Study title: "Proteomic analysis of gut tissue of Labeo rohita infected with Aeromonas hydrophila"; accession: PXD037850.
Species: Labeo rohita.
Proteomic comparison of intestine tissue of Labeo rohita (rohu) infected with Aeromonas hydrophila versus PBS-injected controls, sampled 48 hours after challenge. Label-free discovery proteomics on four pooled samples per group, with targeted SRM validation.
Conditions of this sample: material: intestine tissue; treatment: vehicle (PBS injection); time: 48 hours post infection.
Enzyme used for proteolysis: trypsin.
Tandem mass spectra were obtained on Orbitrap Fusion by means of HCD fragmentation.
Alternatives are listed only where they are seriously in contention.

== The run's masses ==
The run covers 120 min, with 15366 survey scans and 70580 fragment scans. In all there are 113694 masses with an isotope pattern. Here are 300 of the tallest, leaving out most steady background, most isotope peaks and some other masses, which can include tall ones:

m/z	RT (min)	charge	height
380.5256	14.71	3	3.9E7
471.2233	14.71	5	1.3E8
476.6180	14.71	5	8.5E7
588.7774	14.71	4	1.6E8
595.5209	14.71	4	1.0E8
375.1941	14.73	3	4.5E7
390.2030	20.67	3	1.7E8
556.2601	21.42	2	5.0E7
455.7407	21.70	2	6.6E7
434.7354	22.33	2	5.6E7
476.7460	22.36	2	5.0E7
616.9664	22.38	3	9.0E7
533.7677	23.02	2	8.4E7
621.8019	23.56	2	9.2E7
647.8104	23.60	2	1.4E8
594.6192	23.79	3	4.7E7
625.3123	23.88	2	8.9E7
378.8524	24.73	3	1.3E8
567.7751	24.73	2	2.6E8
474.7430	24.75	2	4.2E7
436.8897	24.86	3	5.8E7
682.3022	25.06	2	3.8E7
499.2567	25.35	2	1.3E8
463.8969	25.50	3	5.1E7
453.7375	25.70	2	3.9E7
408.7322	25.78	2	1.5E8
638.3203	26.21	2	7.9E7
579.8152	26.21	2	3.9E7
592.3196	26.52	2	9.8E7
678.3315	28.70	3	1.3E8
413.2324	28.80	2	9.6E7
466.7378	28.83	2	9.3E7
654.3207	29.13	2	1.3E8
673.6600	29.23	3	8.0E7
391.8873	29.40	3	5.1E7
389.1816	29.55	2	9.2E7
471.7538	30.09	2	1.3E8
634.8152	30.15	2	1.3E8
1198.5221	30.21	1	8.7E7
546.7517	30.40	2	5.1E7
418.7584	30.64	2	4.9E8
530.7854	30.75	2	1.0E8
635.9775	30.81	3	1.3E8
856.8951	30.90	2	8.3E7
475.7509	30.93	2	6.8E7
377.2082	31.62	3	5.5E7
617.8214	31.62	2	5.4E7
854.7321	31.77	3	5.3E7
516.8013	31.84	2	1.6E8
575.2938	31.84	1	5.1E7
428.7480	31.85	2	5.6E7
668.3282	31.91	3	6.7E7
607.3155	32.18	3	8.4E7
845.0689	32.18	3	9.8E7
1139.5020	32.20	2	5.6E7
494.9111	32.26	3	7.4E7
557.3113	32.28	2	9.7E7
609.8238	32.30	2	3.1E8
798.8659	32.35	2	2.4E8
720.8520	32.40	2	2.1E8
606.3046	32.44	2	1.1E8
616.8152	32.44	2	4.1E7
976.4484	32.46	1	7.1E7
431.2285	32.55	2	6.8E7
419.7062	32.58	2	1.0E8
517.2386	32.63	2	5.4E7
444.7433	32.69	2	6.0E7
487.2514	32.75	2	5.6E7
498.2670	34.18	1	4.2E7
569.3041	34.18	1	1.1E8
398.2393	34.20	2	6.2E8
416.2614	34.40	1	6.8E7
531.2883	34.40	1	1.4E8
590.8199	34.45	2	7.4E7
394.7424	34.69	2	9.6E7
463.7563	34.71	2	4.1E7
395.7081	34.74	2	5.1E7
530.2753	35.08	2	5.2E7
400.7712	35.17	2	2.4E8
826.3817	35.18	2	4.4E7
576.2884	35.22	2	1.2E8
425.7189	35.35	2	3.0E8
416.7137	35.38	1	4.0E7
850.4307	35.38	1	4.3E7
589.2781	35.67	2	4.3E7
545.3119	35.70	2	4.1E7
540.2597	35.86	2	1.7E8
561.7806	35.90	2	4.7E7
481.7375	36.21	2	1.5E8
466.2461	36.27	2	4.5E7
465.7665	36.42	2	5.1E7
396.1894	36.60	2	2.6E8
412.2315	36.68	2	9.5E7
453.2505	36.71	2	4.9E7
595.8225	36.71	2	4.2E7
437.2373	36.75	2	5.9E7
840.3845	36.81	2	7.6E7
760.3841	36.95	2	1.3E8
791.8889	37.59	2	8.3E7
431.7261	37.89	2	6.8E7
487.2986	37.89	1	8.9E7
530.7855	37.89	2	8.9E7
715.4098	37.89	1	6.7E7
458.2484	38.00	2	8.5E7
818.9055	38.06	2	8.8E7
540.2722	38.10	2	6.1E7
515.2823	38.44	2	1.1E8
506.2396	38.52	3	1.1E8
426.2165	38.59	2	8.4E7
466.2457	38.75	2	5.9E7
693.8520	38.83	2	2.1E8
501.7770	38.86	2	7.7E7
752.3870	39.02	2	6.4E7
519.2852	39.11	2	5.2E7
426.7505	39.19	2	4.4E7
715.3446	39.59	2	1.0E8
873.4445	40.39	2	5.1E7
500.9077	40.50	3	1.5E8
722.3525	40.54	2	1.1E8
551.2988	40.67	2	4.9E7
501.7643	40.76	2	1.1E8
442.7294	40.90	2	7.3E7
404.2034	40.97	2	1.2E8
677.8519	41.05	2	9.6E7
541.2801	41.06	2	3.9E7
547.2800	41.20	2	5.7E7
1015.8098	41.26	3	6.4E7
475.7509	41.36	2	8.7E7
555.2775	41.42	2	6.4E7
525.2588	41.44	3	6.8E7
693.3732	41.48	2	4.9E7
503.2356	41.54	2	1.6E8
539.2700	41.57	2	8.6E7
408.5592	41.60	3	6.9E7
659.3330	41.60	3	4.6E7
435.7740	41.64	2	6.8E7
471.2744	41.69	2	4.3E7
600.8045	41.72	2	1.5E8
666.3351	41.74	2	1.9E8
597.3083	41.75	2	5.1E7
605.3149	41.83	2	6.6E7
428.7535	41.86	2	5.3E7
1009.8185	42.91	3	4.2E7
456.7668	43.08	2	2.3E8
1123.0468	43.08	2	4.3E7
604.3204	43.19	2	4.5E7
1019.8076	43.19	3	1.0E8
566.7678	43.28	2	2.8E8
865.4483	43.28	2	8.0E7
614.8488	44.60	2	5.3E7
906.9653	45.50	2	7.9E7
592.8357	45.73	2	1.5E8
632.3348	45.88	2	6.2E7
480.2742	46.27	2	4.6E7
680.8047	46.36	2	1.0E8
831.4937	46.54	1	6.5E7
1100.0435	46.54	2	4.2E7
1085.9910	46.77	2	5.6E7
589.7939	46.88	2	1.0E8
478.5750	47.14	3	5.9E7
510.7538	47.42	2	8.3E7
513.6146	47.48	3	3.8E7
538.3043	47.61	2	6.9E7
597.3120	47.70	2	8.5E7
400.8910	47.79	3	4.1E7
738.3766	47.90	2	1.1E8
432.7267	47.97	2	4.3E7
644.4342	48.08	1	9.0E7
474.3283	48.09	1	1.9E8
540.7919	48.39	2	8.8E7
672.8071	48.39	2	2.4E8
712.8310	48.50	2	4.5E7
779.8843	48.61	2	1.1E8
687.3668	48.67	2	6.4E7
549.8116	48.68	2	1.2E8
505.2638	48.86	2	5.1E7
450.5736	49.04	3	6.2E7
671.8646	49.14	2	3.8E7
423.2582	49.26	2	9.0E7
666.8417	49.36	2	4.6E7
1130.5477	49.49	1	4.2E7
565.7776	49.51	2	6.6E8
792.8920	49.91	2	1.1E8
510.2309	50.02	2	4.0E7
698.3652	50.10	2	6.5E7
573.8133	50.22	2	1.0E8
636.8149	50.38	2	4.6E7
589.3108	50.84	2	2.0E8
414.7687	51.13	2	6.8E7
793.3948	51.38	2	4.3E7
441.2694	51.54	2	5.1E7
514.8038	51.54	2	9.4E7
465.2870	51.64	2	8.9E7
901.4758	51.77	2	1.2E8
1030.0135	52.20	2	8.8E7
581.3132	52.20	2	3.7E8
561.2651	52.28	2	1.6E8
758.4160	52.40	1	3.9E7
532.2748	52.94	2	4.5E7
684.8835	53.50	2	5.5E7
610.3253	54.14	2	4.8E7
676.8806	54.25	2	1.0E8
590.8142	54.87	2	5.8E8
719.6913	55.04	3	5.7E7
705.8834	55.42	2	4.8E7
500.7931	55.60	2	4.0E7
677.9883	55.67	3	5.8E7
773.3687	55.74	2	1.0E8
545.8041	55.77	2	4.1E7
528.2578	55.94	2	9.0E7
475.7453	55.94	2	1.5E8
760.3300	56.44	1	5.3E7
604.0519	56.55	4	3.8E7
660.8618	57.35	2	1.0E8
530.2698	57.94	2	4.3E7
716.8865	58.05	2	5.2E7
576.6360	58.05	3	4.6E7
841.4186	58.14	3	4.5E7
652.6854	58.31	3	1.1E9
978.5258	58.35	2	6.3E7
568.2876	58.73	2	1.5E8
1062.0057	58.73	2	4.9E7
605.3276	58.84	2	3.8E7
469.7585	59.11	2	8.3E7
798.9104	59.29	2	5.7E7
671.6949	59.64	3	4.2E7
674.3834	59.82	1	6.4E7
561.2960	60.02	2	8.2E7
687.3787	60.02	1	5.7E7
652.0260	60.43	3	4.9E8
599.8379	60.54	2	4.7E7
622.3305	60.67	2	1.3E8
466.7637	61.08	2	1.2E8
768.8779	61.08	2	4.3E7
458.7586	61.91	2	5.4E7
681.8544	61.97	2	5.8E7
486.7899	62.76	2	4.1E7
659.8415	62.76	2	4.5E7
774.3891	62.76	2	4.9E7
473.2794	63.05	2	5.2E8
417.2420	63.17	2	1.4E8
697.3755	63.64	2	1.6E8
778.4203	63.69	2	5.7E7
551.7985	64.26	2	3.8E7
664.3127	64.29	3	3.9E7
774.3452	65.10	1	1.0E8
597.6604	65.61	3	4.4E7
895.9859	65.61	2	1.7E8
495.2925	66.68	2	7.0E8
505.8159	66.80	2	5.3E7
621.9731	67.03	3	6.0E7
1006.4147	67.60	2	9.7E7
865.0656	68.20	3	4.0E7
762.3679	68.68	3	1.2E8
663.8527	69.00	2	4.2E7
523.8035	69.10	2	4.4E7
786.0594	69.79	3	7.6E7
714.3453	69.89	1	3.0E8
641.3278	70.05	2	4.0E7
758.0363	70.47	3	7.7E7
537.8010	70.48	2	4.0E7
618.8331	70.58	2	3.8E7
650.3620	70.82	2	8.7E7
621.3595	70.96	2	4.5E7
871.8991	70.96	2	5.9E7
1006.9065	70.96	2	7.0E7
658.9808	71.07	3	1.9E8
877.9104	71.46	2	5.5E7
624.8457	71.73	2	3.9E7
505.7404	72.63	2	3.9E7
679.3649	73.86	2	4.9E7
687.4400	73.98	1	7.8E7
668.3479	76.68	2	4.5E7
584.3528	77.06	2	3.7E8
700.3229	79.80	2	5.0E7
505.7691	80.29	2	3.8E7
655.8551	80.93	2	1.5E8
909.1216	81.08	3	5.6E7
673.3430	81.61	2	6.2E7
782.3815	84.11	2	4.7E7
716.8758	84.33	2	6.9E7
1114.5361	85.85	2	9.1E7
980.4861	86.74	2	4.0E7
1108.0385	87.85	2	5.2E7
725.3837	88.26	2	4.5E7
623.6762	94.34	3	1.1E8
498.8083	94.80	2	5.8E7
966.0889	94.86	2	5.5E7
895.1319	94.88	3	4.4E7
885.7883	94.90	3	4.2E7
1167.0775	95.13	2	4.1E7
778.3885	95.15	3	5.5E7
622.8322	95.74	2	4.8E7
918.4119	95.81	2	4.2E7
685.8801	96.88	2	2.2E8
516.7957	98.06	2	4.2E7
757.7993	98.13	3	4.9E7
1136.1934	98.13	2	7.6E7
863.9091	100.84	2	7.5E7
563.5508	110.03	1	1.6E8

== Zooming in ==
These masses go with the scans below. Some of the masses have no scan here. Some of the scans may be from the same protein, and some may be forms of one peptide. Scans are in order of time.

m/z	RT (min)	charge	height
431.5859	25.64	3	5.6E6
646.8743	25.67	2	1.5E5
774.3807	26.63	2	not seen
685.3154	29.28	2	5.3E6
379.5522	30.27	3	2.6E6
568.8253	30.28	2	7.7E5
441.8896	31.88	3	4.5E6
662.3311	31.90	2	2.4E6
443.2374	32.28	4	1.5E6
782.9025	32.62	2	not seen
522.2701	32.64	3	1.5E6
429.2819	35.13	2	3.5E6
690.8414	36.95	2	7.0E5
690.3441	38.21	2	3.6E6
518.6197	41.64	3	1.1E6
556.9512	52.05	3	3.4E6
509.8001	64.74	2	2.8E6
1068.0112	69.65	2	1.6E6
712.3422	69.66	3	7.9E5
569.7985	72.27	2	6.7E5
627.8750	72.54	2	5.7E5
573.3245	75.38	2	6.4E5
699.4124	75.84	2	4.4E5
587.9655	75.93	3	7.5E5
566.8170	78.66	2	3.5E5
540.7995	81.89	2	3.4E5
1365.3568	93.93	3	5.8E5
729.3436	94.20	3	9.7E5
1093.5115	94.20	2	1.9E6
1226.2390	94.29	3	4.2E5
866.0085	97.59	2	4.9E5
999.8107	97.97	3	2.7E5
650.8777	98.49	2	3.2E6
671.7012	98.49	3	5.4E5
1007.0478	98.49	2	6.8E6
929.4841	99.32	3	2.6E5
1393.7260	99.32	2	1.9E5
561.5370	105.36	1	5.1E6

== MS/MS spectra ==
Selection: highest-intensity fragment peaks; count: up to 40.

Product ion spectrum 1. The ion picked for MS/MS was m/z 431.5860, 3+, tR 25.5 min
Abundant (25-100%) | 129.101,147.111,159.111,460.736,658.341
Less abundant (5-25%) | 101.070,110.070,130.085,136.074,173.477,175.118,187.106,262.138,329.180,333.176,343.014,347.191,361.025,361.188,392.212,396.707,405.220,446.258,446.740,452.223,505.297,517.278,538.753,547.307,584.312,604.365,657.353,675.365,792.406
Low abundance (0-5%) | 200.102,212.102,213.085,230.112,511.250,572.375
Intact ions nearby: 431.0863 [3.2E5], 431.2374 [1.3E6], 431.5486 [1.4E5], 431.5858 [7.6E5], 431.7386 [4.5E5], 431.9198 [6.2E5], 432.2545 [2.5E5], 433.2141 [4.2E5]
Fragment annotation: y1 +K = 147.111, y5 = 572.375, b5 = 584.312, b6(2+) +H = 361.188, b7 +A = 792.406, b7(2+) = 396.707, b8(2+) +Q = 460.736, b9(2+) +L = 517.278, y1-H2O = 129.101, y1-NH3 = 130.085, b8-NH3(2+) = 452.223, imm. Q = 101.070, imm. H = 110.070
Rank 1: RLEANHAQLIK (very strong, 99%)

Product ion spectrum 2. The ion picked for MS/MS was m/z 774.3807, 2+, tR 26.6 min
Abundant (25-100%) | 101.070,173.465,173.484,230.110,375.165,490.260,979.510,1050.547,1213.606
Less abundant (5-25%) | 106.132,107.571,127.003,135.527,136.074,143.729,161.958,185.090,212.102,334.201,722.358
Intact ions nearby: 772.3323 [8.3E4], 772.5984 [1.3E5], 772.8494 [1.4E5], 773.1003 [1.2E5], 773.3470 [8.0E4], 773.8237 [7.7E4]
Fragment annotation: -
Rank 1: no reliable match

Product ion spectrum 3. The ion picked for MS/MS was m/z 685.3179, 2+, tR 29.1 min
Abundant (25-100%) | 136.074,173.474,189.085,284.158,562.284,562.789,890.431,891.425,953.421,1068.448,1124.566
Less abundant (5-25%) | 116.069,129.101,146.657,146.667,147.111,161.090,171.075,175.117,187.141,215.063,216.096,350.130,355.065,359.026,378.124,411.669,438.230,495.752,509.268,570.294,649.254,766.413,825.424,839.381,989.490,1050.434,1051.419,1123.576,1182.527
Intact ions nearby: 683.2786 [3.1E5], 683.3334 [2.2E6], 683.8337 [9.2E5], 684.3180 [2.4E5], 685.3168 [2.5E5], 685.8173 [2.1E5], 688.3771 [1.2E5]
Fragment annotation: y1 +K = 147.111, y3 +YQ = 438.230, y4 +A = 509.268, y7 +SQD = 839.381, y8 +N = 953.421, y9 +D = 1068.448, b2 +ST = 189.085, y1-H2O = 129.101, y9-H2O = 1050.434, y9-NH3 = 1051.419, b2-H2O = 171.075, b3-H2O = 284.158, a2 = 161.090, int DAY = 350.130, imm. Y = 136.074
Rank 1: STIDNSQDAYQK (very strong, 99%)

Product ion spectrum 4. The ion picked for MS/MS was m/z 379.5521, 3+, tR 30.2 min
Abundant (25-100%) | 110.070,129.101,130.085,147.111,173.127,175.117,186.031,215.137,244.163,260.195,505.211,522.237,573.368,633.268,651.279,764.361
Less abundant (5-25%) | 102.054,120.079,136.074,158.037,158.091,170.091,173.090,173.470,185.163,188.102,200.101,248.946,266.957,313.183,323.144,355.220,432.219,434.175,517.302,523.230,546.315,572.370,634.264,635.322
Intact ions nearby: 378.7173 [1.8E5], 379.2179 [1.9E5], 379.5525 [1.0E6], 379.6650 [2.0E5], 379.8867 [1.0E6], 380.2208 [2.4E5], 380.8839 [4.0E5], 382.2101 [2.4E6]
Fragment annotation: y1 +K = 147.111, y2 +I = 260.195, y5 +AQL = 572.370, y6(2+) +H = 355.220, b7 = 764.361, y1-H2O = 129.101, y1-NH3 = 130.085, a2 = 215.137, int AQL = 313.183, int ANH = 323.144, imm. E = 102.054, imm. H = 110.070
Rank 1: LEANHAQLIK (very strong, 99%)

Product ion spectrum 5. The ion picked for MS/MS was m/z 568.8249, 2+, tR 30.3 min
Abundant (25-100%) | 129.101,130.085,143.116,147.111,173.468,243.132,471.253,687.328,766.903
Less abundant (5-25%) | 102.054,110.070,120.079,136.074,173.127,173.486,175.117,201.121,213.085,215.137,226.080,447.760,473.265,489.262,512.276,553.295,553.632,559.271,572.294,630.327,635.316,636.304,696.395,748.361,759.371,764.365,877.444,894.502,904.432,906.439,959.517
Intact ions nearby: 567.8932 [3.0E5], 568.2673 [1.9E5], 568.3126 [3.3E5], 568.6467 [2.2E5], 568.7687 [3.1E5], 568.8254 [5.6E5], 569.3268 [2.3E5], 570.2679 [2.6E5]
Fragment annotation: y1 +K = 147.111, y8 = 894.502, y8(2+) = 447.760, y9(2+) +E = 512.276, b2 +LE = 243.132, b6 = 636.304, b7 +Q = 764.365, b8 +L = 877.444, y1-H2O = 129.101, y1-NH3 = 130.085, a2 = 215.137, imm. E = 102.054, imm. H = 110.070
Rank 1: LEANHAQLIK (very strong, 99%)

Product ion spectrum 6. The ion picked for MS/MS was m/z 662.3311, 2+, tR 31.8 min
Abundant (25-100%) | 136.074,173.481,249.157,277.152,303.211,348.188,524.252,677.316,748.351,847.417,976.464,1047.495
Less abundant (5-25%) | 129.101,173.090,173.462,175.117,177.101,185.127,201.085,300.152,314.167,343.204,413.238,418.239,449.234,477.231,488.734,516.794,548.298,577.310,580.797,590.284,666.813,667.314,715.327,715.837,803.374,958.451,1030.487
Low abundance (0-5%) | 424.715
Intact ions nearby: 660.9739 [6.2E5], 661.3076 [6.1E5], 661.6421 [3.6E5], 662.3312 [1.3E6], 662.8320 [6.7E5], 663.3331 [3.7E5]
Fragment annotation: y1 +R = 175.117, y2 +K = 303.211, y3 +D = 418.239, y5 +GD = 590.284, y6 +S = 677.316, y7 +A = 748.351, y8 +V = 847.417, y9 +E = 976.464, y9(2+) = 488.734, y10 +A = 1047.495, y10(2+) = 524.252, y11(2+) +L = 580.797, b2 +YL = 277.152, b3 +A = 348.188, b4 +E = 477.231, y9-H2O = 958.451, a2 = 249.157, a4 = 449.234, int AE-CO = 173.090, int LA = 185.127, int AE = 201.085, int AEV = 300.152, int LAE = 314.167, int LAEV = 413.238, imm. Y = 136.074
Rank 1: YLAEVASGDDKR (very strong, 99%)

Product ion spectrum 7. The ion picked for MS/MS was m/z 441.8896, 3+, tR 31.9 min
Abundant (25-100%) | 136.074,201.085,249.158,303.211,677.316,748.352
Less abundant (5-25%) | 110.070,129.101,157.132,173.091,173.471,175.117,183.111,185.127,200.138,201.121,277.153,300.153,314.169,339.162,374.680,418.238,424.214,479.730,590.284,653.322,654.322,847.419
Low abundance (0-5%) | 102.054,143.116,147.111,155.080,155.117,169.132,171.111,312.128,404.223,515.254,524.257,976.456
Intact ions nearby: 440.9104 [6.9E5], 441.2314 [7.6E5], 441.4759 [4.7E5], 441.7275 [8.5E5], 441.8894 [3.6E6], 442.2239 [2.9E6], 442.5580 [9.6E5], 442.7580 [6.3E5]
The same neutral mass as scan 6, at another charge and at about the same time. Recurring here: that scan's y2, y3, y5, y6, y7, y8, y9 and y10(2+).
Fragment annotation: y1 +R = 175.117, y2 +K = 303.211, y3 +D = 418.238, y5 +GD = 590.284, y6 +S = 677.316, y6(2+) = 339.162, y7 +A = 748.352, y7(2+) = 374.680, y8 +V = 847.419, y8(2+) = 424.214, y9 +E = 976.456, y10(2+) +A = 524.257, b2 +YL = 277.153, y4-H2O = 515.254, y9-H2O(2+) = 479.730, a2 = 249.158, int VA-CO = 143.116, int LA-CO = 157.132, int VA = 171.111, int AE-CO = 173.091, int LA = 185.127, int AE = 201.085, int AEV = 300.153, int LAE = 314.169, imm. E = 102.054, imm. Y = 136.074
Rank 1: YLAEVASGDDKR (very strong, 99%)

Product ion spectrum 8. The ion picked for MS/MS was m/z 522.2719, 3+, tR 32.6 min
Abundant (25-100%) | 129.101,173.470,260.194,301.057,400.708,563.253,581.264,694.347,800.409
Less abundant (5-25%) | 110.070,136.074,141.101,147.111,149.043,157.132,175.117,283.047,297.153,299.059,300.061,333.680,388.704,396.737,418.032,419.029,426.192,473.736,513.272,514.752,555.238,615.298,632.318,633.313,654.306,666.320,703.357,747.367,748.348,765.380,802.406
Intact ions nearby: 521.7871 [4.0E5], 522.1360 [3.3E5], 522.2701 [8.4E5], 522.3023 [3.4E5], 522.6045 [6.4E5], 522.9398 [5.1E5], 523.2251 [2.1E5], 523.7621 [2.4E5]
Fragment annotation: y1 +K = 147.111, y5 = 632.318, y6 +A = 703.357, y7 +P = 800.409, y7(2+) = 400.708, b5 = 581.264, b6 +L = 694.347, b7 +A = 765.380, y1-H2O = 129.101, y5-NH3 = 615.298, b5-H2O = 563.253, b7-H2O = 747.367, int PAQ = 297.153, int PAQE = 426.192, int PAQEE = 555.238, int PAQEEV = 654.306, imm. H = 110.070
Rank 1: EVHSQLAPAQEEVK (strong, 90%)

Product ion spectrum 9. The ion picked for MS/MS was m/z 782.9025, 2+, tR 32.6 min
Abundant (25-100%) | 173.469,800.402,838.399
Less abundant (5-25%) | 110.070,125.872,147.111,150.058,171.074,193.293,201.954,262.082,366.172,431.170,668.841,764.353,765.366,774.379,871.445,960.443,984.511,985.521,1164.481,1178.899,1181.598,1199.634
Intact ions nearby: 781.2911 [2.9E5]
The same neutral mass as scan 8, at another charge and at about the same time. Shared peaks include scan 8's b7, y1 and y7.
Fragment annotation: y1 +K = 147.111, y7 = 800.402, y8 +A = 871.445, y9 +L = 984.511, y11 +SQ = 1199.634, y12(2+) +H = 668.841, b3 +EVH = 366.172, b7 = 765.366, y11-H2O = 1181.598, precursor-NH3(2+) = 774.379, imm. H = 110.070, y9 13C = 985.521
Rank 1: EVHSQLAPAQEEVK (strong, 90%)

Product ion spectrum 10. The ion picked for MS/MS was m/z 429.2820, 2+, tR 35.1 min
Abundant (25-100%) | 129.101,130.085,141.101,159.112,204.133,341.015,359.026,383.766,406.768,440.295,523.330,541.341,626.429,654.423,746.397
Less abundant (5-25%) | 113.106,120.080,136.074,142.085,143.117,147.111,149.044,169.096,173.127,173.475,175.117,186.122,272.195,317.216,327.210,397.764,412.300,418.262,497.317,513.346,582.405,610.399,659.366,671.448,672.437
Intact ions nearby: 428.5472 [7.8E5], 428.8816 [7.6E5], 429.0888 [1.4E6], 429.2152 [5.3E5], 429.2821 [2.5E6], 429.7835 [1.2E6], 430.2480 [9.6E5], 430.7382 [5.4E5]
Fragment annotation: y1 +K = 147.111, y2 +G = 204.133, y3 +L = 317.216, y4 +T = 418.262, b3 +RAV = 327.210, b4 +L = 440.295, b5 +T = 541.341, b6 +L = 654.423, y1-H2O = 129.101, y1-NH3 = 130.085, y2-H2O = 186.122, b5-H2O = 523.330, a4 = 412.300, a5 = 513.346, a6 = 626.429
Rank 1: RAVLTLGK (moderate, 65%) / RAVLTGLK (very weak, 5%)
The peaks leave doubt about the order of one residue pair.

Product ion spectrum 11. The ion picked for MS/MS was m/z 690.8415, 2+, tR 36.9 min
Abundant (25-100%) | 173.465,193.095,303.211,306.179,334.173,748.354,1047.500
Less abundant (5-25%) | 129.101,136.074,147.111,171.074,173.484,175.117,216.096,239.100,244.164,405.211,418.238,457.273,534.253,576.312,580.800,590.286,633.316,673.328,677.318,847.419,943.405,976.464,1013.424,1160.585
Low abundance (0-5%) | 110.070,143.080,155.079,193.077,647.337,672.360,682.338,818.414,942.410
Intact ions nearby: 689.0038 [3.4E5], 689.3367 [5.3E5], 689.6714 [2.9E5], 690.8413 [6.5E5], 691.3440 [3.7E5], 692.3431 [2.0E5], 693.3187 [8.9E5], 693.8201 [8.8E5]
Relative to scan 6, the neutral mass is about 57.02 Da heavier. Recurring here: that scan's y3, y5, y6, y7, y8, y9, y10 and y11(2+). Shifted by that mass: that scan's b2 to 334.173, b3 to 405.211, b4 to 534.253.
Fragment annotation: y1 +R = 175.117, y2 +K = 303.211, y3 +D = 418.238, y5 +GD = 590.286, y6 +S = 677.318, y7 +A = 748.354, y8 +V = 847.419, y9 +E = 976.464, y10 +A = 1047.500, y11 +L = 1160.585, y11(2+) = 580.800, b2 +[Carbamidomethyl]-YL = 334.173, b3 +A = 405.211, b4 +E = 534.253, b5 +V = 633.316, a1 = 193.095, a2 = 306.179, int ASG = 216.096, imm. Y = 136.074
Rank 1: [Carbamidomethyl]-YLAEVASGDDKR (strong, 85%)

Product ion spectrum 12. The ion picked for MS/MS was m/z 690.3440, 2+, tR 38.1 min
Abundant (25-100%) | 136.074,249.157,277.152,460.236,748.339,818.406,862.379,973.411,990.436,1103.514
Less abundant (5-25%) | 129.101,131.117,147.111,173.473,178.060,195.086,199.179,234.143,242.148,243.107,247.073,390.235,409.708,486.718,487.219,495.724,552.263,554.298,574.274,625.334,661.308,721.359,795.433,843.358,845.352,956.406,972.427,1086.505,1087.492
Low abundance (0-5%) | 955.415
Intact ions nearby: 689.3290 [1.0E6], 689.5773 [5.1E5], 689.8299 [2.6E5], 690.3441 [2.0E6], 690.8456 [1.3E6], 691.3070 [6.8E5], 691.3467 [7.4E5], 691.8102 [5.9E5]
Fragment annotation: y1 +K = 147.111, y2 +S = 234.143, y4 +PE = 460.236, y5 +N = 574.274, y6 +S = 661.308, y7 +S = 748.339, y8 +N = 862.379, y9 +Q = 990.436, y9(2+) = 495.724, y10 +I = 1103.514, y10(2+) = 552.263, b2 +YL = 277.152, b3 +I = 390.235, y1-H2O = 129.101, y8-NH3 = 845.352, y9-H2O = 972.427, y9-NH3 = 973.411, y9-H2O(2+) = 486.718, a2 = 249.157, int IQ = 242.148, int QN = 243.107, imm. Y = 136.074, y9-H2O(2+) 13C = 487.219
Rank 1: YLIQNSSNPESK (very strong, 99%)

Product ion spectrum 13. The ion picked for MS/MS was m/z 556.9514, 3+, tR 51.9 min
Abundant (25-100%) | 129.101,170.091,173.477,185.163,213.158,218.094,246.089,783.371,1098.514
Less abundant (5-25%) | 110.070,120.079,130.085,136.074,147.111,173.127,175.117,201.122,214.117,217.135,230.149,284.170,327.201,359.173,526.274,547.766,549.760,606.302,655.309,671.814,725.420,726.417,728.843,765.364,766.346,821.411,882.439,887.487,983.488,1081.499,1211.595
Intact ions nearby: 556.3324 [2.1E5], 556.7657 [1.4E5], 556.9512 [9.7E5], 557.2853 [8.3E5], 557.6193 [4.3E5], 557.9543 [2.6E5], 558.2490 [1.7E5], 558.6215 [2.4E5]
Fragment annotation: y1 +K = 147.111, y2 +H = 284.170, y4 +NQ = 526.274, y5 +E = 655.309, y6 +Q = 783.371, y7 +V = 882.439, y8 +T = 983.488, y9 +D = 1098.514, y9(2+) = 549.760, y10 +L = 1211.595, y10(2+) = 606.302, y11(2+) +M = 671.814, y12(2+) +N = 728.843, b2 +LV = 213.158, b3 +N = 327.201, y1-H2O = 129.101, y1-NH3 = 130.085, y6-H2O = 765.364, y6-NH3 = 766.346, a2 = 185.163, int TV-CO = 173.127, int TV = 201.122, int VN = 214.117, int NM-CO = 218.094, int NM = 246.089, int NML = 359.173, imm. H = 110.070
Rank 1: LVNMLDTVQENQHK (very strong, 99%)

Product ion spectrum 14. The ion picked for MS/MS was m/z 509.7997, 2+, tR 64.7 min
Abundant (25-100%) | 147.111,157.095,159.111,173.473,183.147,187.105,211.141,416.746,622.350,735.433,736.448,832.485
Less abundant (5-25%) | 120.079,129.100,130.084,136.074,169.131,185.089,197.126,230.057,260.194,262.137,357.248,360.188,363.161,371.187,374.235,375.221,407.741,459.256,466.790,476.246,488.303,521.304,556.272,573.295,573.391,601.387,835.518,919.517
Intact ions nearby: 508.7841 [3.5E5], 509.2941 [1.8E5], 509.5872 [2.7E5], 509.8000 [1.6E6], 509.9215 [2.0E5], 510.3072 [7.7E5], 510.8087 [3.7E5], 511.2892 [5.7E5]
Fragment annotation: y1 +K = 147.111, y2 +I = 260.194, y3 +N = 374.235, y4 +F = 521.304, y5 +T = 622.350, y6 +L = 735.433, y7 +P = 832.485, y7(2+) = 416.746, y8 +S = 919.517, b2 +VS = 187.105, y1-H2O = 129.100, y1-NH3 = 130.084, y7-H2O(2+) = 407.741, a2 = 159.111, int SP-CO = 157.095, int PL-CO = 183.147, int SP = 185.089, int PL = 211.141, int TFN = 363.161, int PLTF = 459.256, int LTFN = 476.246, int PLTFN = 573.295, imm. F = 120.079
Rank 1: VSPLTFNIK (very strong, 99%)

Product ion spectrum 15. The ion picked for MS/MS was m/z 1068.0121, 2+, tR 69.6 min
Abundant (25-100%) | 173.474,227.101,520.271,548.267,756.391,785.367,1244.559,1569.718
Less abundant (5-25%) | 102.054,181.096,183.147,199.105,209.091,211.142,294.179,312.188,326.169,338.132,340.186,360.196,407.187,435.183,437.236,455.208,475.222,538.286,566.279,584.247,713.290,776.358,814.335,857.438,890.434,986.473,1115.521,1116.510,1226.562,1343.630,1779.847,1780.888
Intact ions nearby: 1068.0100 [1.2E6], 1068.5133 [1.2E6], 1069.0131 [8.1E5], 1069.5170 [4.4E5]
Fragment annotation: y3 +ANR = 360.196, y4 +D = 475.222, y7 +PAI = 756.391, y8 +T = 857.438, y9 +E = 986.473, y10 +E = 1115.521, y11 +E = 1244.559, y12 +V = 1343.630, y14 +PE = 1569.718, y14(2+) = 785.367, y16 +PL = 1779.847, y16(2+) = 890.434, b2 +EP = 227.101, b5 +EPL = 566.279, y11-H2O = 1226.562, y14-H2O(2+) = 776.358, b2-H2O = 209.091, b3-H2O = 338.132, b4-H2O = 435.183, b5-H2O = 548.267, a1 = 102.054, a2 = 199.105, int PL-CO = 183.147, int PL = 211.142, int PEV = 326.169, int EPL = 340.186, int PEPL = 437.236, int PEVE = 455.208, int PEVEE = 584.247, int PEVEEE = 713.290
Rank 1: EPEPLPEVEEETPAIDANR (very strong, 99%)

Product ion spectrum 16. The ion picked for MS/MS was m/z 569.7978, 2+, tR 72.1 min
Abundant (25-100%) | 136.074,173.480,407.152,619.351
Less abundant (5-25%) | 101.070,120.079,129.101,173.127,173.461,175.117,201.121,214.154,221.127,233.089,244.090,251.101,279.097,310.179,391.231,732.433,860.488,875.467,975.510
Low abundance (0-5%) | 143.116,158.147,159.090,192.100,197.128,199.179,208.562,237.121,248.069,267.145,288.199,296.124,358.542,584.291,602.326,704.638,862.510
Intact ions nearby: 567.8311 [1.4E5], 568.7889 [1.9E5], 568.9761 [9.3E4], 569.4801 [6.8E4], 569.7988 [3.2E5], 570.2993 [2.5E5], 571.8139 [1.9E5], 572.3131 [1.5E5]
Fragment annotation: y1 +R = 175.117, y2 +I = 288.199, y5 +PFS = 619.351, y5(2+) = 310.179, y6 +L = 732.433, y7 +Q = 860.488, y8 +D = 975.510, b2 +YD = 279.097, b3 +Q = 407.152, y5-NH3 = 602.326, a2 = 251.101, int SI-CO = 173.127, int SI = 201.121, int DQ = 244.090, imm. Q = 101.070, imm. F = 120.079, imm. Y = 136.074
Rank 1: YDQLPFSIR (very strong, 99%)

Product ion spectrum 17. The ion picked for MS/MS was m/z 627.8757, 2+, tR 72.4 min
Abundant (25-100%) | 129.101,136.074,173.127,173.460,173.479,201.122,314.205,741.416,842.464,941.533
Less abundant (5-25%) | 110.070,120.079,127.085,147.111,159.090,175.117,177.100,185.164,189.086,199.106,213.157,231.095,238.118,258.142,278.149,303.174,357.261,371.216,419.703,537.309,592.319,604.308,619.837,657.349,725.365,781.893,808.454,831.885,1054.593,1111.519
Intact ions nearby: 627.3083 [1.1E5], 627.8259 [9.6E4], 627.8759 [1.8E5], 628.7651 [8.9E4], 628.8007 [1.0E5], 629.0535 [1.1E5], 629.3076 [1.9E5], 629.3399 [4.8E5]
Fragment annotation: y1 +R = 175.117, y3 +AG = 303.174, y7 = 741.416, y7(2+) = 371.216, y8 +T = 842.464, y9 +V = 941.533, b2 +SL = 201.122, b3 +L = 314.205, a2 = 173.127
Rank 1: SLLVTPVLEAGR (very strong, 99%)

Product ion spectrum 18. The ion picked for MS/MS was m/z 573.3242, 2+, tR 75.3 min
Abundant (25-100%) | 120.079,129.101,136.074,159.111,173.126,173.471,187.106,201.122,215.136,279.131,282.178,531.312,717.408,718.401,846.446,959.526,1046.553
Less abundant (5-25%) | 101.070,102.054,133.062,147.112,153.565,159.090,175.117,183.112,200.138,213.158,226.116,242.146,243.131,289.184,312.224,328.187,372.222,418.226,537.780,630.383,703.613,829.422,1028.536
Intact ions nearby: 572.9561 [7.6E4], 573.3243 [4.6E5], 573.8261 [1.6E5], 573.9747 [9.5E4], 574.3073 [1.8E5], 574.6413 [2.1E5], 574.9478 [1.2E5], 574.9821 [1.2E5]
Fragment annotation: y1 +K = 147.112, y3 +AA = 289.184, y4 +E = 418.226, y5 +L = 531.312, y6 +V = 630.383, y7 +S = 717.408, y8 +E = 846.446, y9 +I = 959.526, y10 +S = 1046.553, b2 +VS = 187.106, y1-H2O = 129.101, y2-H2O = 200.138, y2-NH3 = 201.122, y8-NH3 = 829.422, b3-H2O = 282.178, a2 = 159.111, int VL = 213.158, int IE-CO = 215.136, int IE = 243.131, imm. E = 102.054
Rank 1: VSIESVLEAAK (very strong, 99%)

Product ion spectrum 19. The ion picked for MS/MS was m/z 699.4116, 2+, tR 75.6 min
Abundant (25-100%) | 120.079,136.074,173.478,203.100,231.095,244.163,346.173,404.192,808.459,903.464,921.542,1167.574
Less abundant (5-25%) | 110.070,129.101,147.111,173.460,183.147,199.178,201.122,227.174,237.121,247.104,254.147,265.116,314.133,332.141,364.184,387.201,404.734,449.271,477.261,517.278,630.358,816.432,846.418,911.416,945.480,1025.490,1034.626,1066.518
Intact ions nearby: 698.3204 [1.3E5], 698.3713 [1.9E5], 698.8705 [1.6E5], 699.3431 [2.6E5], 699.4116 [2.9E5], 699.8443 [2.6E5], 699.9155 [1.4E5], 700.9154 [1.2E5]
Fragment annotation: y7 = 808.459, y7(2+) = 404.734, y8 +I = 921.542, y9 +I = 1034.626, b2 +YT = 265.116, b3 +V = 364.184, b4 +I = 477.261, b2-H2O = 247.104, b3-H2O = 346.173, a2 = 237.121, a4 = 449.271, imm. Y = 136.074
Rank 1: YTVIIPPQLTPR (strong, 90%)
Likely interfering peptide: TETYSWLLC[Carbamidomethyl]PK [z=2] - y1 = 147.111, b2 = 231.095, y2 = 244.163, b3 = 332.141, y3 = 404.192, y4 = 517.278, y5 = 630.358, y6 = 816.432, y7 = 903.464, y9 = 1167.574

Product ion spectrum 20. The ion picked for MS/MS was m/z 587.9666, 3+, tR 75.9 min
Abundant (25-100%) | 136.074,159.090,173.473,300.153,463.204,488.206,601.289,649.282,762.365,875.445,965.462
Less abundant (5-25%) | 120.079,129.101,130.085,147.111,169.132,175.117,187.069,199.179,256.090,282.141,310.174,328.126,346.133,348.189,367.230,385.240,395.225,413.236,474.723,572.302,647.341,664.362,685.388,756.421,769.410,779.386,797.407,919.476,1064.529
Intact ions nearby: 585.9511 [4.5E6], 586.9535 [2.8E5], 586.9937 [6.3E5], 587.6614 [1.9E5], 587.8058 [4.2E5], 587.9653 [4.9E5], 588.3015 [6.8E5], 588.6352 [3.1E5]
Fragment annotation: y1 +K = 147.111, y5 = 664.362, y6 +D = 779.386, y7 +W = 965.462, y8 +V = 1064.529, b4 = 488.206, b5 +I = 601.289, b7 +PV = 797.407, y1-H2O = 129.101, y1-NH3 = 130.085, y6-NH3 = 762.365, y7-NH3(2+) = 474.723, a7 = 769.410, imm. F = 120.079, imm. W = 159.090
Rank 1: RTDDIPVWDQEFLK (very strong, 99%)
Likely interfering peptide: EGLLLWC[Carbamidomethyl]QR [z=2] - y1 = 175.117, b2 = 187.069, b3 = 300.153, b4 = 413.236, y3 = 463.204, y4 = 649.282, y6 = 875.445

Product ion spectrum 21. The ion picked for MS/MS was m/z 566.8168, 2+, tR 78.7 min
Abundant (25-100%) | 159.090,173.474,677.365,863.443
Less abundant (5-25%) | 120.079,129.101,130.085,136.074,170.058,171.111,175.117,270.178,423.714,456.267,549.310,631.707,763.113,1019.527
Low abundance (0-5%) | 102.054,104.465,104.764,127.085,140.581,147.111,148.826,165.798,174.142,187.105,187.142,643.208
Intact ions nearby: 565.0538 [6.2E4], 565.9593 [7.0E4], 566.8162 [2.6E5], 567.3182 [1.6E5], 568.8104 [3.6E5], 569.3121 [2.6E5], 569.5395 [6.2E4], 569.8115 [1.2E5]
Fragment annotation: y1 +R = 175.117, y4 +NFI = 549.310, y5 +Q = 677.365, y6 +W = 863.443, y8 +GV = 1019.527, b2 +LG = 171.111, b3 +V = 270.178, y6-NH3(2+) = 423.714, imm. F = 120.079, imm. W = 159.090
Rank 1: LGVWQNFIR (very strong, 99%)

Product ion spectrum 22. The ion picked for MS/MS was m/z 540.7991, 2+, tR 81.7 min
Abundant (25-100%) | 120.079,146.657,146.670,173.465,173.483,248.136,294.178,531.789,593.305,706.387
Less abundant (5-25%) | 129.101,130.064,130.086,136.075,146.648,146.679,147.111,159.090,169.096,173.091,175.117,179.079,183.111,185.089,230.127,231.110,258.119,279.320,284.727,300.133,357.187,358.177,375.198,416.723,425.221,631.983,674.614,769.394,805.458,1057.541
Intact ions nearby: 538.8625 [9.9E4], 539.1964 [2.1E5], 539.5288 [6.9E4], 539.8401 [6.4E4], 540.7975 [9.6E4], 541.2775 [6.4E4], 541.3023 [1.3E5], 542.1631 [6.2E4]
Fragment annotation: y1 +K = 147.111, y2 +F = 294.178, y3 +M = 425.221, y5 +PA = 593.305, y6 +I = 706.387, y7 +V = 805.458, b3 +QFV = 375.198, y1-H2O = 129.101, y1-NH3 = 130.086, b2-H2O = 258.119, b3-H2O = 357.187, b3-NH3 = 358.177, b7-H2O = 769.394, a2 = 248.136, precursor-H2O(2+) = 531.789, int PA = 169.096, int PAM = 300.133, imm. F = 120.079
Rank 1: QFVIPAMFK (very strong, 99%)

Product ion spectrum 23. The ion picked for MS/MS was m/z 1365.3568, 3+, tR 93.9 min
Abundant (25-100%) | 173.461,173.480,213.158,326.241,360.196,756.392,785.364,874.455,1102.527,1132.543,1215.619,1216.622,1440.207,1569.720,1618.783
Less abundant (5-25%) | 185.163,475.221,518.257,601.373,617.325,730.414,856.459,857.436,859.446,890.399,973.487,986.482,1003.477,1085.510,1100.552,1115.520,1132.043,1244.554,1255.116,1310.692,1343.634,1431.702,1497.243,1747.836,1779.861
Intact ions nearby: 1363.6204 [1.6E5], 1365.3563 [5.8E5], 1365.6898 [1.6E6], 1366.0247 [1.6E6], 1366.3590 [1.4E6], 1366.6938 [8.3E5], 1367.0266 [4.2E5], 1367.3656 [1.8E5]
Compared with scan 15, the neutral mass is about 1959.04 Da heavier. The peaks in common include scan 15's y8, y9, y10, y11, y12, y14, y14(2+) and y16.
Fragment annotation: y3 +ANR = 360.196, y4 +D = 475.221, y7 +PAI = 756.392, y8 +T = 857.436, y9 +E = 986.482, y10 +E = 1115.520, y11 +E = 1244.554, y12 +V = 1343.634, y14 +PE = 1569.720, y14(2+) = 785.364, y16 +PL = 1779.861, y18(2+) +PE = 1003.477, y20(2+) +KE = 1132.043, y22(2+) +FV = 1255.116, y26(2+) = 1440.207, b2 +VL = 213.158, b3 +I = 326.241, b5 +FQ = 601.373, b6 +E = 730.414, b7 +E = 859.446, b8 +N = 973.487, b9 +E = 1102.527, b10 +I = 1215.619, y26-NH3(2+) = 1431.702, b9-NH3 = 1085.510, a2 = 185.163, int IFQE = 518.257, int PSSVFV = 617.325, y20(2+) 13C = 1132.543, b10 13C = 1216.622
Rank 1: VLIFQEENEIPSSVFVKEPEPLPEVEEETPAIDANR (very strong, 99%)

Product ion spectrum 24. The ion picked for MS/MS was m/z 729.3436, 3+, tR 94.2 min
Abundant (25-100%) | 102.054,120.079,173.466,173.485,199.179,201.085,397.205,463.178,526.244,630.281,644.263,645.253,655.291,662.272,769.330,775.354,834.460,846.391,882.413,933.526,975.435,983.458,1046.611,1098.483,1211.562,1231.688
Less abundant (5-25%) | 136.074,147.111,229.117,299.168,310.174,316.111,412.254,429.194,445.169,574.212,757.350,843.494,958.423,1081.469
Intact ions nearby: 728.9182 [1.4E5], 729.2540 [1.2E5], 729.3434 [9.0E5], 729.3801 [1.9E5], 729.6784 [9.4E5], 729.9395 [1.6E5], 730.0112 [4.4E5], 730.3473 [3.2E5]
Fragment annotation: y1 +K = 147.111, y2 +Y = 310.174, y3 +S = 397.205, y4 +E = 526.244, y5 +E = 655.291, y6 +N = 769.330, y7 +L = 882.413, y8 +T = 983.458, y9 +D = 1098.483, y10 +L = 1211.562, b6 = 662.272, b7 +I = 775.354, b8 +A = 846.391, b9 +E = 975.435, b4-NH3 = 445.169, b5-NH3 = 574.212, b6-H2O = 644.263, b7-H2O = 757.350, int EA = 201.085, int LD = 229.117, int DEA = 316.111, int DEAI = 429.194, int AFDE = 463.178, imm. E = 102.054, imm. F = 120.079, imm. Y = 136.074
Rank 1: QAFDEAIAELDTLNEESYK (very strong, 99%)
Likely interfering peptide: LIGQIVSSITASLR [z=2] - b4 = 412.254, y8 = 834.460, y9 = 933.526, y10 = 1046.611, y12 = 1231.688

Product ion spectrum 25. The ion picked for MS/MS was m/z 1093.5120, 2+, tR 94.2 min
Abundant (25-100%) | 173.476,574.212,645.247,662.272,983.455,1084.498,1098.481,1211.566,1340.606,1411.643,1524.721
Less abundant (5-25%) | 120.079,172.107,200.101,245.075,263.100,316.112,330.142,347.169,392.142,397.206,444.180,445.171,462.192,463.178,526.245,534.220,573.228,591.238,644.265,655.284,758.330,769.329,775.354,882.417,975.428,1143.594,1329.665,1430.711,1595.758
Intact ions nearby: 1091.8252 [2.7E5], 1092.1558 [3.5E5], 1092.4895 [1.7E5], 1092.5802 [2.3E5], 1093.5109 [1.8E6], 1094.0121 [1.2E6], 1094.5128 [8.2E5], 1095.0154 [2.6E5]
The same neutral mass as scan 24, at another charge and at about the same time. Shared peaks include scan 24's y3, y4, y5, y6, y7, y8, y9 and y10.
Fragment annotation: y3 +SYK = 397.206, y4 +E = 526.245, y5 +E = 655.284, y6 +N = 769.329, y7 +L = 882.417, y8 +T = 983.455, y9 +D = 1098.481, y10 +L = 1211.566, y11 +E = 1340.606, y12 +A = 1411.643, y13 +I = 1524.721, y14 +A = 1595.758, b2 +QA = 200.101, b3 +F = 347.169, b4 +D = 462.192, b5 +E = 591.238, b6 +A = 662.272, b7 +I = 775.354, b9 +AE = 975.428, b3-NH3 = 330.142, b4-H2O = 444.180, b4-NH3 = 445.171, b5-H2O = 573.228, b5-NH3 = 574.212, b6-H2O = 644.265, b6-NH3 = 645.247, b7-NH3 = 758.330, a2 = 172.107, precursor-H2O(2+) = 1084.498, int DE = 245.075, int FD = 263.100, int DEA = 316.112, int FDE = 392.142, int AFDE = 463.178, imm. F = 120.079
Rank 1: QAFDEAIAELDTLNEESYK (very strong, 99%)

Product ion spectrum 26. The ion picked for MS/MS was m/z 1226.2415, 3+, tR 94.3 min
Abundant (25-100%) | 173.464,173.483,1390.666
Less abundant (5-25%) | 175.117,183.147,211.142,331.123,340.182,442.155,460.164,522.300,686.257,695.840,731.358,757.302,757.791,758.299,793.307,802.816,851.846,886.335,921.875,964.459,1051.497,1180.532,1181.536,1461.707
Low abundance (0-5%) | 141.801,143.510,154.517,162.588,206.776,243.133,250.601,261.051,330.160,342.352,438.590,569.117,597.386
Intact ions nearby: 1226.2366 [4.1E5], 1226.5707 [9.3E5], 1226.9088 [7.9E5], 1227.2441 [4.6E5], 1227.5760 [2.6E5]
Fragment annotation: y1 +R = 175.117, y4 +LSF = 522.300, y8 = 964.459, y9 +S = 1051.497, y10 +E = 1180.532, y12 +PI = 1390.666, y12(2+) = 695.840, y13 +A = 1461.707, y13(2+) = 731.358, b4 = 331.123, b5 +E = 460.164, b7 +PE = 686.257, b9 +AE = 886.335, b5-H2O = 442.155, int PI-CO = 183.147, int PI = 211.142, int IE = 243.133, int PIE = 340.182, y10 13C = 1181.536
Rank 1: SGDAEPEAEGSAQSESAVASIELAPIESPTEDLSFR (strong, 90%)

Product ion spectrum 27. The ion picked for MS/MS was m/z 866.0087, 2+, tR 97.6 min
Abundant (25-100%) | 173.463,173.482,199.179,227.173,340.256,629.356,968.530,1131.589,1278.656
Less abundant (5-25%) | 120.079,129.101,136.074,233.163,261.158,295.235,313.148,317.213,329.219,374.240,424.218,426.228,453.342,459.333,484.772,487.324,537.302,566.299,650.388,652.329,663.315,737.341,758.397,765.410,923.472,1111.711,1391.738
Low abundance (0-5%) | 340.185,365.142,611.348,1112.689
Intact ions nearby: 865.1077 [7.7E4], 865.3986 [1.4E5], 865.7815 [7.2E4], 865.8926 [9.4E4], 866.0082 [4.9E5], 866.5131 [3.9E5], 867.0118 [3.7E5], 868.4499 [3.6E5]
Fragment annotation: y3 +IGK = 317.213, y6 +PSQ = 629.356, y7 +E = 758.397, y9 +PL = 968.530, y9(2+) = 484.772, y10 +Y = 1131.589, y10(2+) = 566.299, y11 +F = 1278.656, y12 +L = 1391.738, b2 +IL = 227.173, b3 +I = 340.256, b4 +L = 453.342, y1-H2O = 129.101, y6-H2O = 611.348, a2 = 199.179, int LF-CO = 233.163, int LF = 261.158, int PSQ = 313.148, int PLE = 340.185, int ILF = 374.240, int LFY = 424.218, int PSQI = 426.228, int LILF = 487.324, int ILFY = 537.302, imm. F = 120.079, imm. Y = 136.074
Rank 1: ILILFYPLEPSQIGK (very strong, 99%)

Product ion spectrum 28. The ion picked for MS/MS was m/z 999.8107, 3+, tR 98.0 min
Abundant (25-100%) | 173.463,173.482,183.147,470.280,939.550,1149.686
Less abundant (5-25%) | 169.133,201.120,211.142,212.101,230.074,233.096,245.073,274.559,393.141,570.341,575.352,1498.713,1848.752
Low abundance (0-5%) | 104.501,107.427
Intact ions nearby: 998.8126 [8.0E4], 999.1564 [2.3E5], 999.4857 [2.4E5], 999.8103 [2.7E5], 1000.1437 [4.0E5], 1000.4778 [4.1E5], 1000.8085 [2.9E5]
Fragment annotation: y9 = 939.550, y9(2+) = 470.280, y11 +PL = 1149.686, y11(2+) = 575.352, b2 +TM = 233.096
Rank 1: TMLEDLGMDDEGDDDPVPLPNVNAAILK (weak, 60%)

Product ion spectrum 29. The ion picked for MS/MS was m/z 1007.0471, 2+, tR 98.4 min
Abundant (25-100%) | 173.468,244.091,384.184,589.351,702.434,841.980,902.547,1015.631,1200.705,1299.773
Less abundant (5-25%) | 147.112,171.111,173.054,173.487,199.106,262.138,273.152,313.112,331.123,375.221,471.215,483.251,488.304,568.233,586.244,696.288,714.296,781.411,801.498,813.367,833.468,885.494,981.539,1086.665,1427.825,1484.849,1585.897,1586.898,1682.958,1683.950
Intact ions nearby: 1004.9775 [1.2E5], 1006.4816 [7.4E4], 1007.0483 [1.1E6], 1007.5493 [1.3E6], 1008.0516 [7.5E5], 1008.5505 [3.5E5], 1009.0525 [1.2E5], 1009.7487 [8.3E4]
Fragment annotation: y1 +K = 147.112, y2 +D = 262.138, y3 +L = 375.221, y4 +L = 488.304, y5 +T = 589.351, y6 +L = 702.434, y7 +V = 801.498, y8 +T = 902.547, y9 +I = 1015.631, y10 +A = 1086.665, y11 +N = 1200.705, y12 +V = 1299.773, y13 +Q = 1427.825, y14 +G = 1484.849, y15 +T = 1585.897, y16 +P = 1682.958, y16(2+) = 841.980, y17(2+) +S = 885.494, b2 +DG = 173.054, b3 +A = 244.091, b4 +S = 331.123, b7 +PTG = 586.244, b8 +Q = 714.296, b9 +V = 813.367, y16-NH3(2+) = 833.468, b4-H2O = 313.112, b7-H2O = 568.233, b8-H2O = 696.288, int PT-CO = 171.111, int PT = 199.106, int PTGQ = 384.184, int PTGQV = 483.251, y15 13C = 1586.898, y16 13C = 1683.950
Rank 1: DGASPTGQVNAITVLTLLDK (very strong, 99%)

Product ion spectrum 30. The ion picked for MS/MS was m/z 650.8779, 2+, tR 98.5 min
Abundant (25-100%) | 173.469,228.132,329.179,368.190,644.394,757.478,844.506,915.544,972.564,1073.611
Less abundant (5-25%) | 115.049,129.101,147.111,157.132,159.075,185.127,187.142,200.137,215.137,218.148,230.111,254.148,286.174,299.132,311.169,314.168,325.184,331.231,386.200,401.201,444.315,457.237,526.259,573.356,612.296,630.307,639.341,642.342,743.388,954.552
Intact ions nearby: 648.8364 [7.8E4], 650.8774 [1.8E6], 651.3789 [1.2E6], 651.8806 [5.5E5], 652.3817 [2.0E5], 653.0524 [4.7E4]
Fragment annotation: y1 +K = 147.111, y2 +A = 218.148, y3 +L = 331.231, y4 +I = 444.315, y5 +E = 573.356, y6 +A = 644.394, y7 +L = 757.478, y8 +S = 844.506, y9 +A = 915.544, y10 +G = 972.564, y11 +T = 1073.611, b1 +[Carbamyl]-A = 115.049, b2 +I = 228.132, b3 +T = 329.179, b4 +G = 386.200, b5 +A = 457.237, y1-H2O = 129.101, y10-H2O = 954.552, b3-H2O = 311.169, b4-H2O = 368.190, b6-H2O = 526.259, b7-H2O = 639.341, a2 = 200.137, int LA-CO = 157.132, int TG = 159.075, int LA = 185.127, int IT-CO = 187.142, int IT = 215.137, int TGA = 230.111, int LAE = 314.168, int SLAE = 401.201
Rank 1: [Carbamyl]-AITGASLAEILAK (strong, 90%)

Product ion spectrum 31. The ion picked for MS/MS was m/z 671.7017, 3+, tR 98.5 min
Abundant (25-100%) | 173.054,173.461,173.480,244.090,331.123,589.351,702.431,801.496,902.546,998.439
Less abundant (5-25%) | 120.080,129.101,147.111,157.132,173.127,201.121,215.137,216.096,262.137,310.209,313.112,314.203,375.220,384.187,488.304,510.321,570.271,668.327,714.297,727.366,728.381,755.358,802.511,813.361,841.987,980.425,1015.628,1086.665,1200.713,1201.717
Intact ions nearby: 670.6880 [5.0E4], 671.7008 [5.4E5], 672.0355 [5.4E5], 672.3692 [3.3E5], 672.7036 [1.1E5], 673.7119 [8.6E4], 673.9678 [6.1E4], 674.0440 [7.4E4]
Same neutral mass as scan 29, at another charge and at about the same time. Shared peaks include scan 29's y5, y6, y7, y8, y9, y10, y11 and y16(2+).
Fragment annotation: y1 +K = 147.111, y2 +D = 262.137, y3 +L = 375.220, y4 +L = 488.304, y5 +T = 589.351, y6 +L = 702.431, y7 +V = 801.496, y8 +T = 902.546, y9 +I = 1015.628, y10 +A = 1086.665, y11 +N = 1200.713, y16(2+) = 841.987, b2 +DG = 173.054, b3 +A = 244.090, b4 +S = 331.123, b8 = 714.297, b9 +V = 813.361, b11 +NA = 998.439, y1-H2O = 129.101, b4-H2O = 313.112, b11-H2O = 980.425, a3 = 216.096, int TV-CO = 173.127, int TV = 201.121, int IT = 215.137, int ITV = 314.203, int PTGQ = 384.187, y11 13C = 1201.717
Rank 1: DGASPTGQVNAITVLTLLDK (very strong, 99%)

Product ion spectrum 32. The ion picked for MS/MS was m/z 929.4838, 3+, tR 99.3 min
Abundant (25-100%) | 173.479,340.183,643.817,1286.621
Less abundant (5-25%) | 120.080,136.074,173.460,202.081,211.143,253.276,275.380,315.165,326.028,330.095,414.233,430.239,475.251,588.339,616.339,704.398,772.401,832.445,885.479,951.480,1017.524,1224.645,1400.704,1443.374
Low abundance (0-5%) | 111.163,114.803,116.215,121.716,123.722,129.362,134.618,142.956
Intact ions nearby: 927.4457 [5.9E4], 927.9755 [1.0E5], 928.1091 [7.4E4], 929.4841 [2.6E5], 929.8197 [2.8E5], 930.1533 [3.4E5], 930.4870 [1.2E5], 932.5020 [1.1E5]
Fragment annotation: y8 = 832.445, y10 +NA = 1017.524, y13 +PGD = 1286.621, y13(2+) = 643.817, y18(2+) = 951.480, b2 +SN = 202.081, b3 +L = 315.165, b4 +V = 414.233, b8 = 772.401, b9 +I = 885.479, b12 +PLE = 1224.645, int IP = 211.143, int PLE = 340.183, imm. Y = 136.074
Rank 1: SNLVGMGIIPLEYLPGDNAESLGLTGR (strong, 90%)

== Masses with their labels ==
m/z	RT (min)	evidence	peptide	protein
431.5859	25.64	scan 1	RLEANHAQLIK	Serum deprivation-response-like protein (A0A498NNQ1)
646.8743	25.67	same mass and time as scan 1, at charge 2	RLEANHAQLIK	Serum deprivation-response-like protein (A0A498NNQ1)
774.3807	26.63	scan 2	unassigned	-
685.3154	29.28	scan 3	STIDNSQDAYQK	14-3-3 protein theta (A0ABQ8LW18)
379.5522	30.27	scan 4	LEANHAQLIK	Serum deprivation-response-like protein (A0A498NNQ1)
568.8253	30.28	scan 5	LEANHAQLIK	Serum deprivation-response-like protein (A0A498NNQ1)
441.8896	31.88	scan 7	YLAEVASGDDKR	14-3-3 protein theta (A0ABQ8LW18)
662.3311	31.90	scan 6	YLAEVASGDDKR	14-3-3 protein theta (A0ABQ8LW18)
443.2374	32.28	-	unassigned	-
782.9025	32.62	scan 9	EVHSQLAPAQEEVK	Serum deprivation-response-like protein (A0A498NNQ1)
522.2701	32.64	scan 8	EVHSQLAPAQEEVK	Serum deprivation-response-like protein (A0A498NNQ1)
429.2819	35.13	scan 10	RAVLTLGK (uncertain)	-
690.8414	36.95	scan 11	[Carbamidomethyl]-YLAEVASGDDKR	14-3-3 protein theta (A0ABQ8LW18)
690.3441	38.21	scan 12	YLIQNSSNPESK	14-3-3 protein theta (A0ABQ8LW18)
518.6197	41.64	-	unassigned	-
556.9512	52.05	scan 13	LVNMLDTVQENQHK	Serum deprivation-response-like protein (A0A498NNQ1)
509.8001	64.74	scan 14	VSPLTFNIK	Serum deprivation-response-like protein (A0A498NNQ1)
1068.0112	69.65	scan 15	EPEPLPEVEEETPAIDANR	Serum deprivation-response-like protein (A0A498NNQ1)
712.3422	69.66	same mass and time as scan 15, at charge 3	EPEPLPEVEEETPAIDANR	Serum deprivation-response-like protein (A0A498NNQ1)
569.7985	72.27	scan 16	YDQLPFSIR	Cytoplasmic aconitate hydratase (A0ABQ8MJ03)
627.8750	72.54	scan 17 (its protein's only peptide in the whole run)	SLLVTPVLEAGR	Lysosomal alpha-glucosidase (A0ABQ8N0X6) (rests on one peptide)
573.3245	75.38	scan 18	VSIESVLEAAK	Peroxiredoxin-like 2A (A0ABQ8M453)
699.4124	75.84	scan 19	YTVIIPPQLTPR	Cytoplasmic aconitate hydratase (A0ABQ8MJ03)
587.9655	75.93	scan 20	RTDDIPVWDQEFLK	S-phase kinase-associated protein 1 (A0A498NE74)
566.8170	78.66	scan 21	LGVWQNFIR	Peroxiredoxin-like 2A (A0ABQ8M453)
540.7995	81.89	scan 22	QFVIPAMFK	Cytoplasmic aconitate hydratase (A0ABQ8MJ03)
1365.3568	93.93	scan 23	VLIFQEENEIPSSVFVKEPEPLPEVEEETPAIDANR	Serum deprivation-response-like protein (A0A498NNQ1)
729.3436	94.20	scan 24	QAFDEAIAELDTLNEESYK	14-3-3 protein theta (A0ABQ8LW18)
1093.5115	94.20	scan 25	QAFDEAIAELDTLNEESYK	14-3-3 protein theta (A0ABQ8LW18)
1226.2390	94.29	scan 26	SGDAEPEAEGSAQSESAVASIELAPIESPTEDLSFR	Serum deprivation-response-like protein (A0A498NNQ1)
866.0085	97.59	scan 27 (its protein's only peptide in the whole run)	ILILFYPLEPSQIGK	Coiled-coil-helix-coiled-coil-helix domain-containing protein 10, mitochondrial (A0ABQ8LLH0) (rests on one peptide)
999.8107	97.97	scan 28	TMLEDLGMDDEGDDDPVPLPNVNAAILK (uncertain)	S-phase kinase-associated protein 1 (A0A498NE74), if the peptide is right
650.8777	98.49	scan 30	[Carbamyl]-AITGASLAEILAK	Large ribosomal subunit protein eL24 (A0A498M7V0)
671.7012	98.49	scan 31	DGASPTGQVNAITVLTLLDK	Serum deprivation-response-like protein (A0A498NNQ1)
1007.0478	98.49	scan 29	DGASPTGQVNAITVLTLLDK	Serum deprivation-response-like protein (A0A498NNQ1)
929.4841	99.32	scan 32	SNLVGMGIIPLEYLPGDNAESLGLTGR	Cytoplasmic aconitate hydratase (A0ABQ8MJ03)
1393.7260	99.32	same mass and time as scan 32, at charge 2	SNLVGMGIIPLEYLPGDNAESLGLTGR	Cytoplasmic aconitate hydratase (A0ABQ8MJ03)
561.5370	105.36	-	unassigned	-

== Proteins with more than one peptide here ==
- Scans 1, 4, 5, 8, 9, 13, 14, 15, 23, 26, 29 and 31: 9 peptides of Serum deprivation-response-like protein (ROHU_015593, A0A498NNQ1). These scans cover residues 66-99, 162-172, 178-213, 320-328 and 332-381 of its 576 residues.
- Scans 3, 6, 7, 11, 12, 24 and 25: 4 peptides of 14-3-3 protein theta (H4Q32_011193, A0ABQ8LW18). These scans cover residues 104-115, 128-151 and 194-212 of its 245 residues.
- Scans 16, 19, 22 and 32: 4 peptides of Cytoplasmic aconitate hydratase (H4Q32_000915, A0ABQ8MJ03). These scans cover residues 32-40, 602-610, 806-832 and 835-846 of its 890 residues.
- Scans 18 and 21: 2 peptides of Peroxiredoxin-like 2A (H4Q32_009036, A0ABQ8M453). These scans cover residues 216-224 and 267-277 of its 283 residues.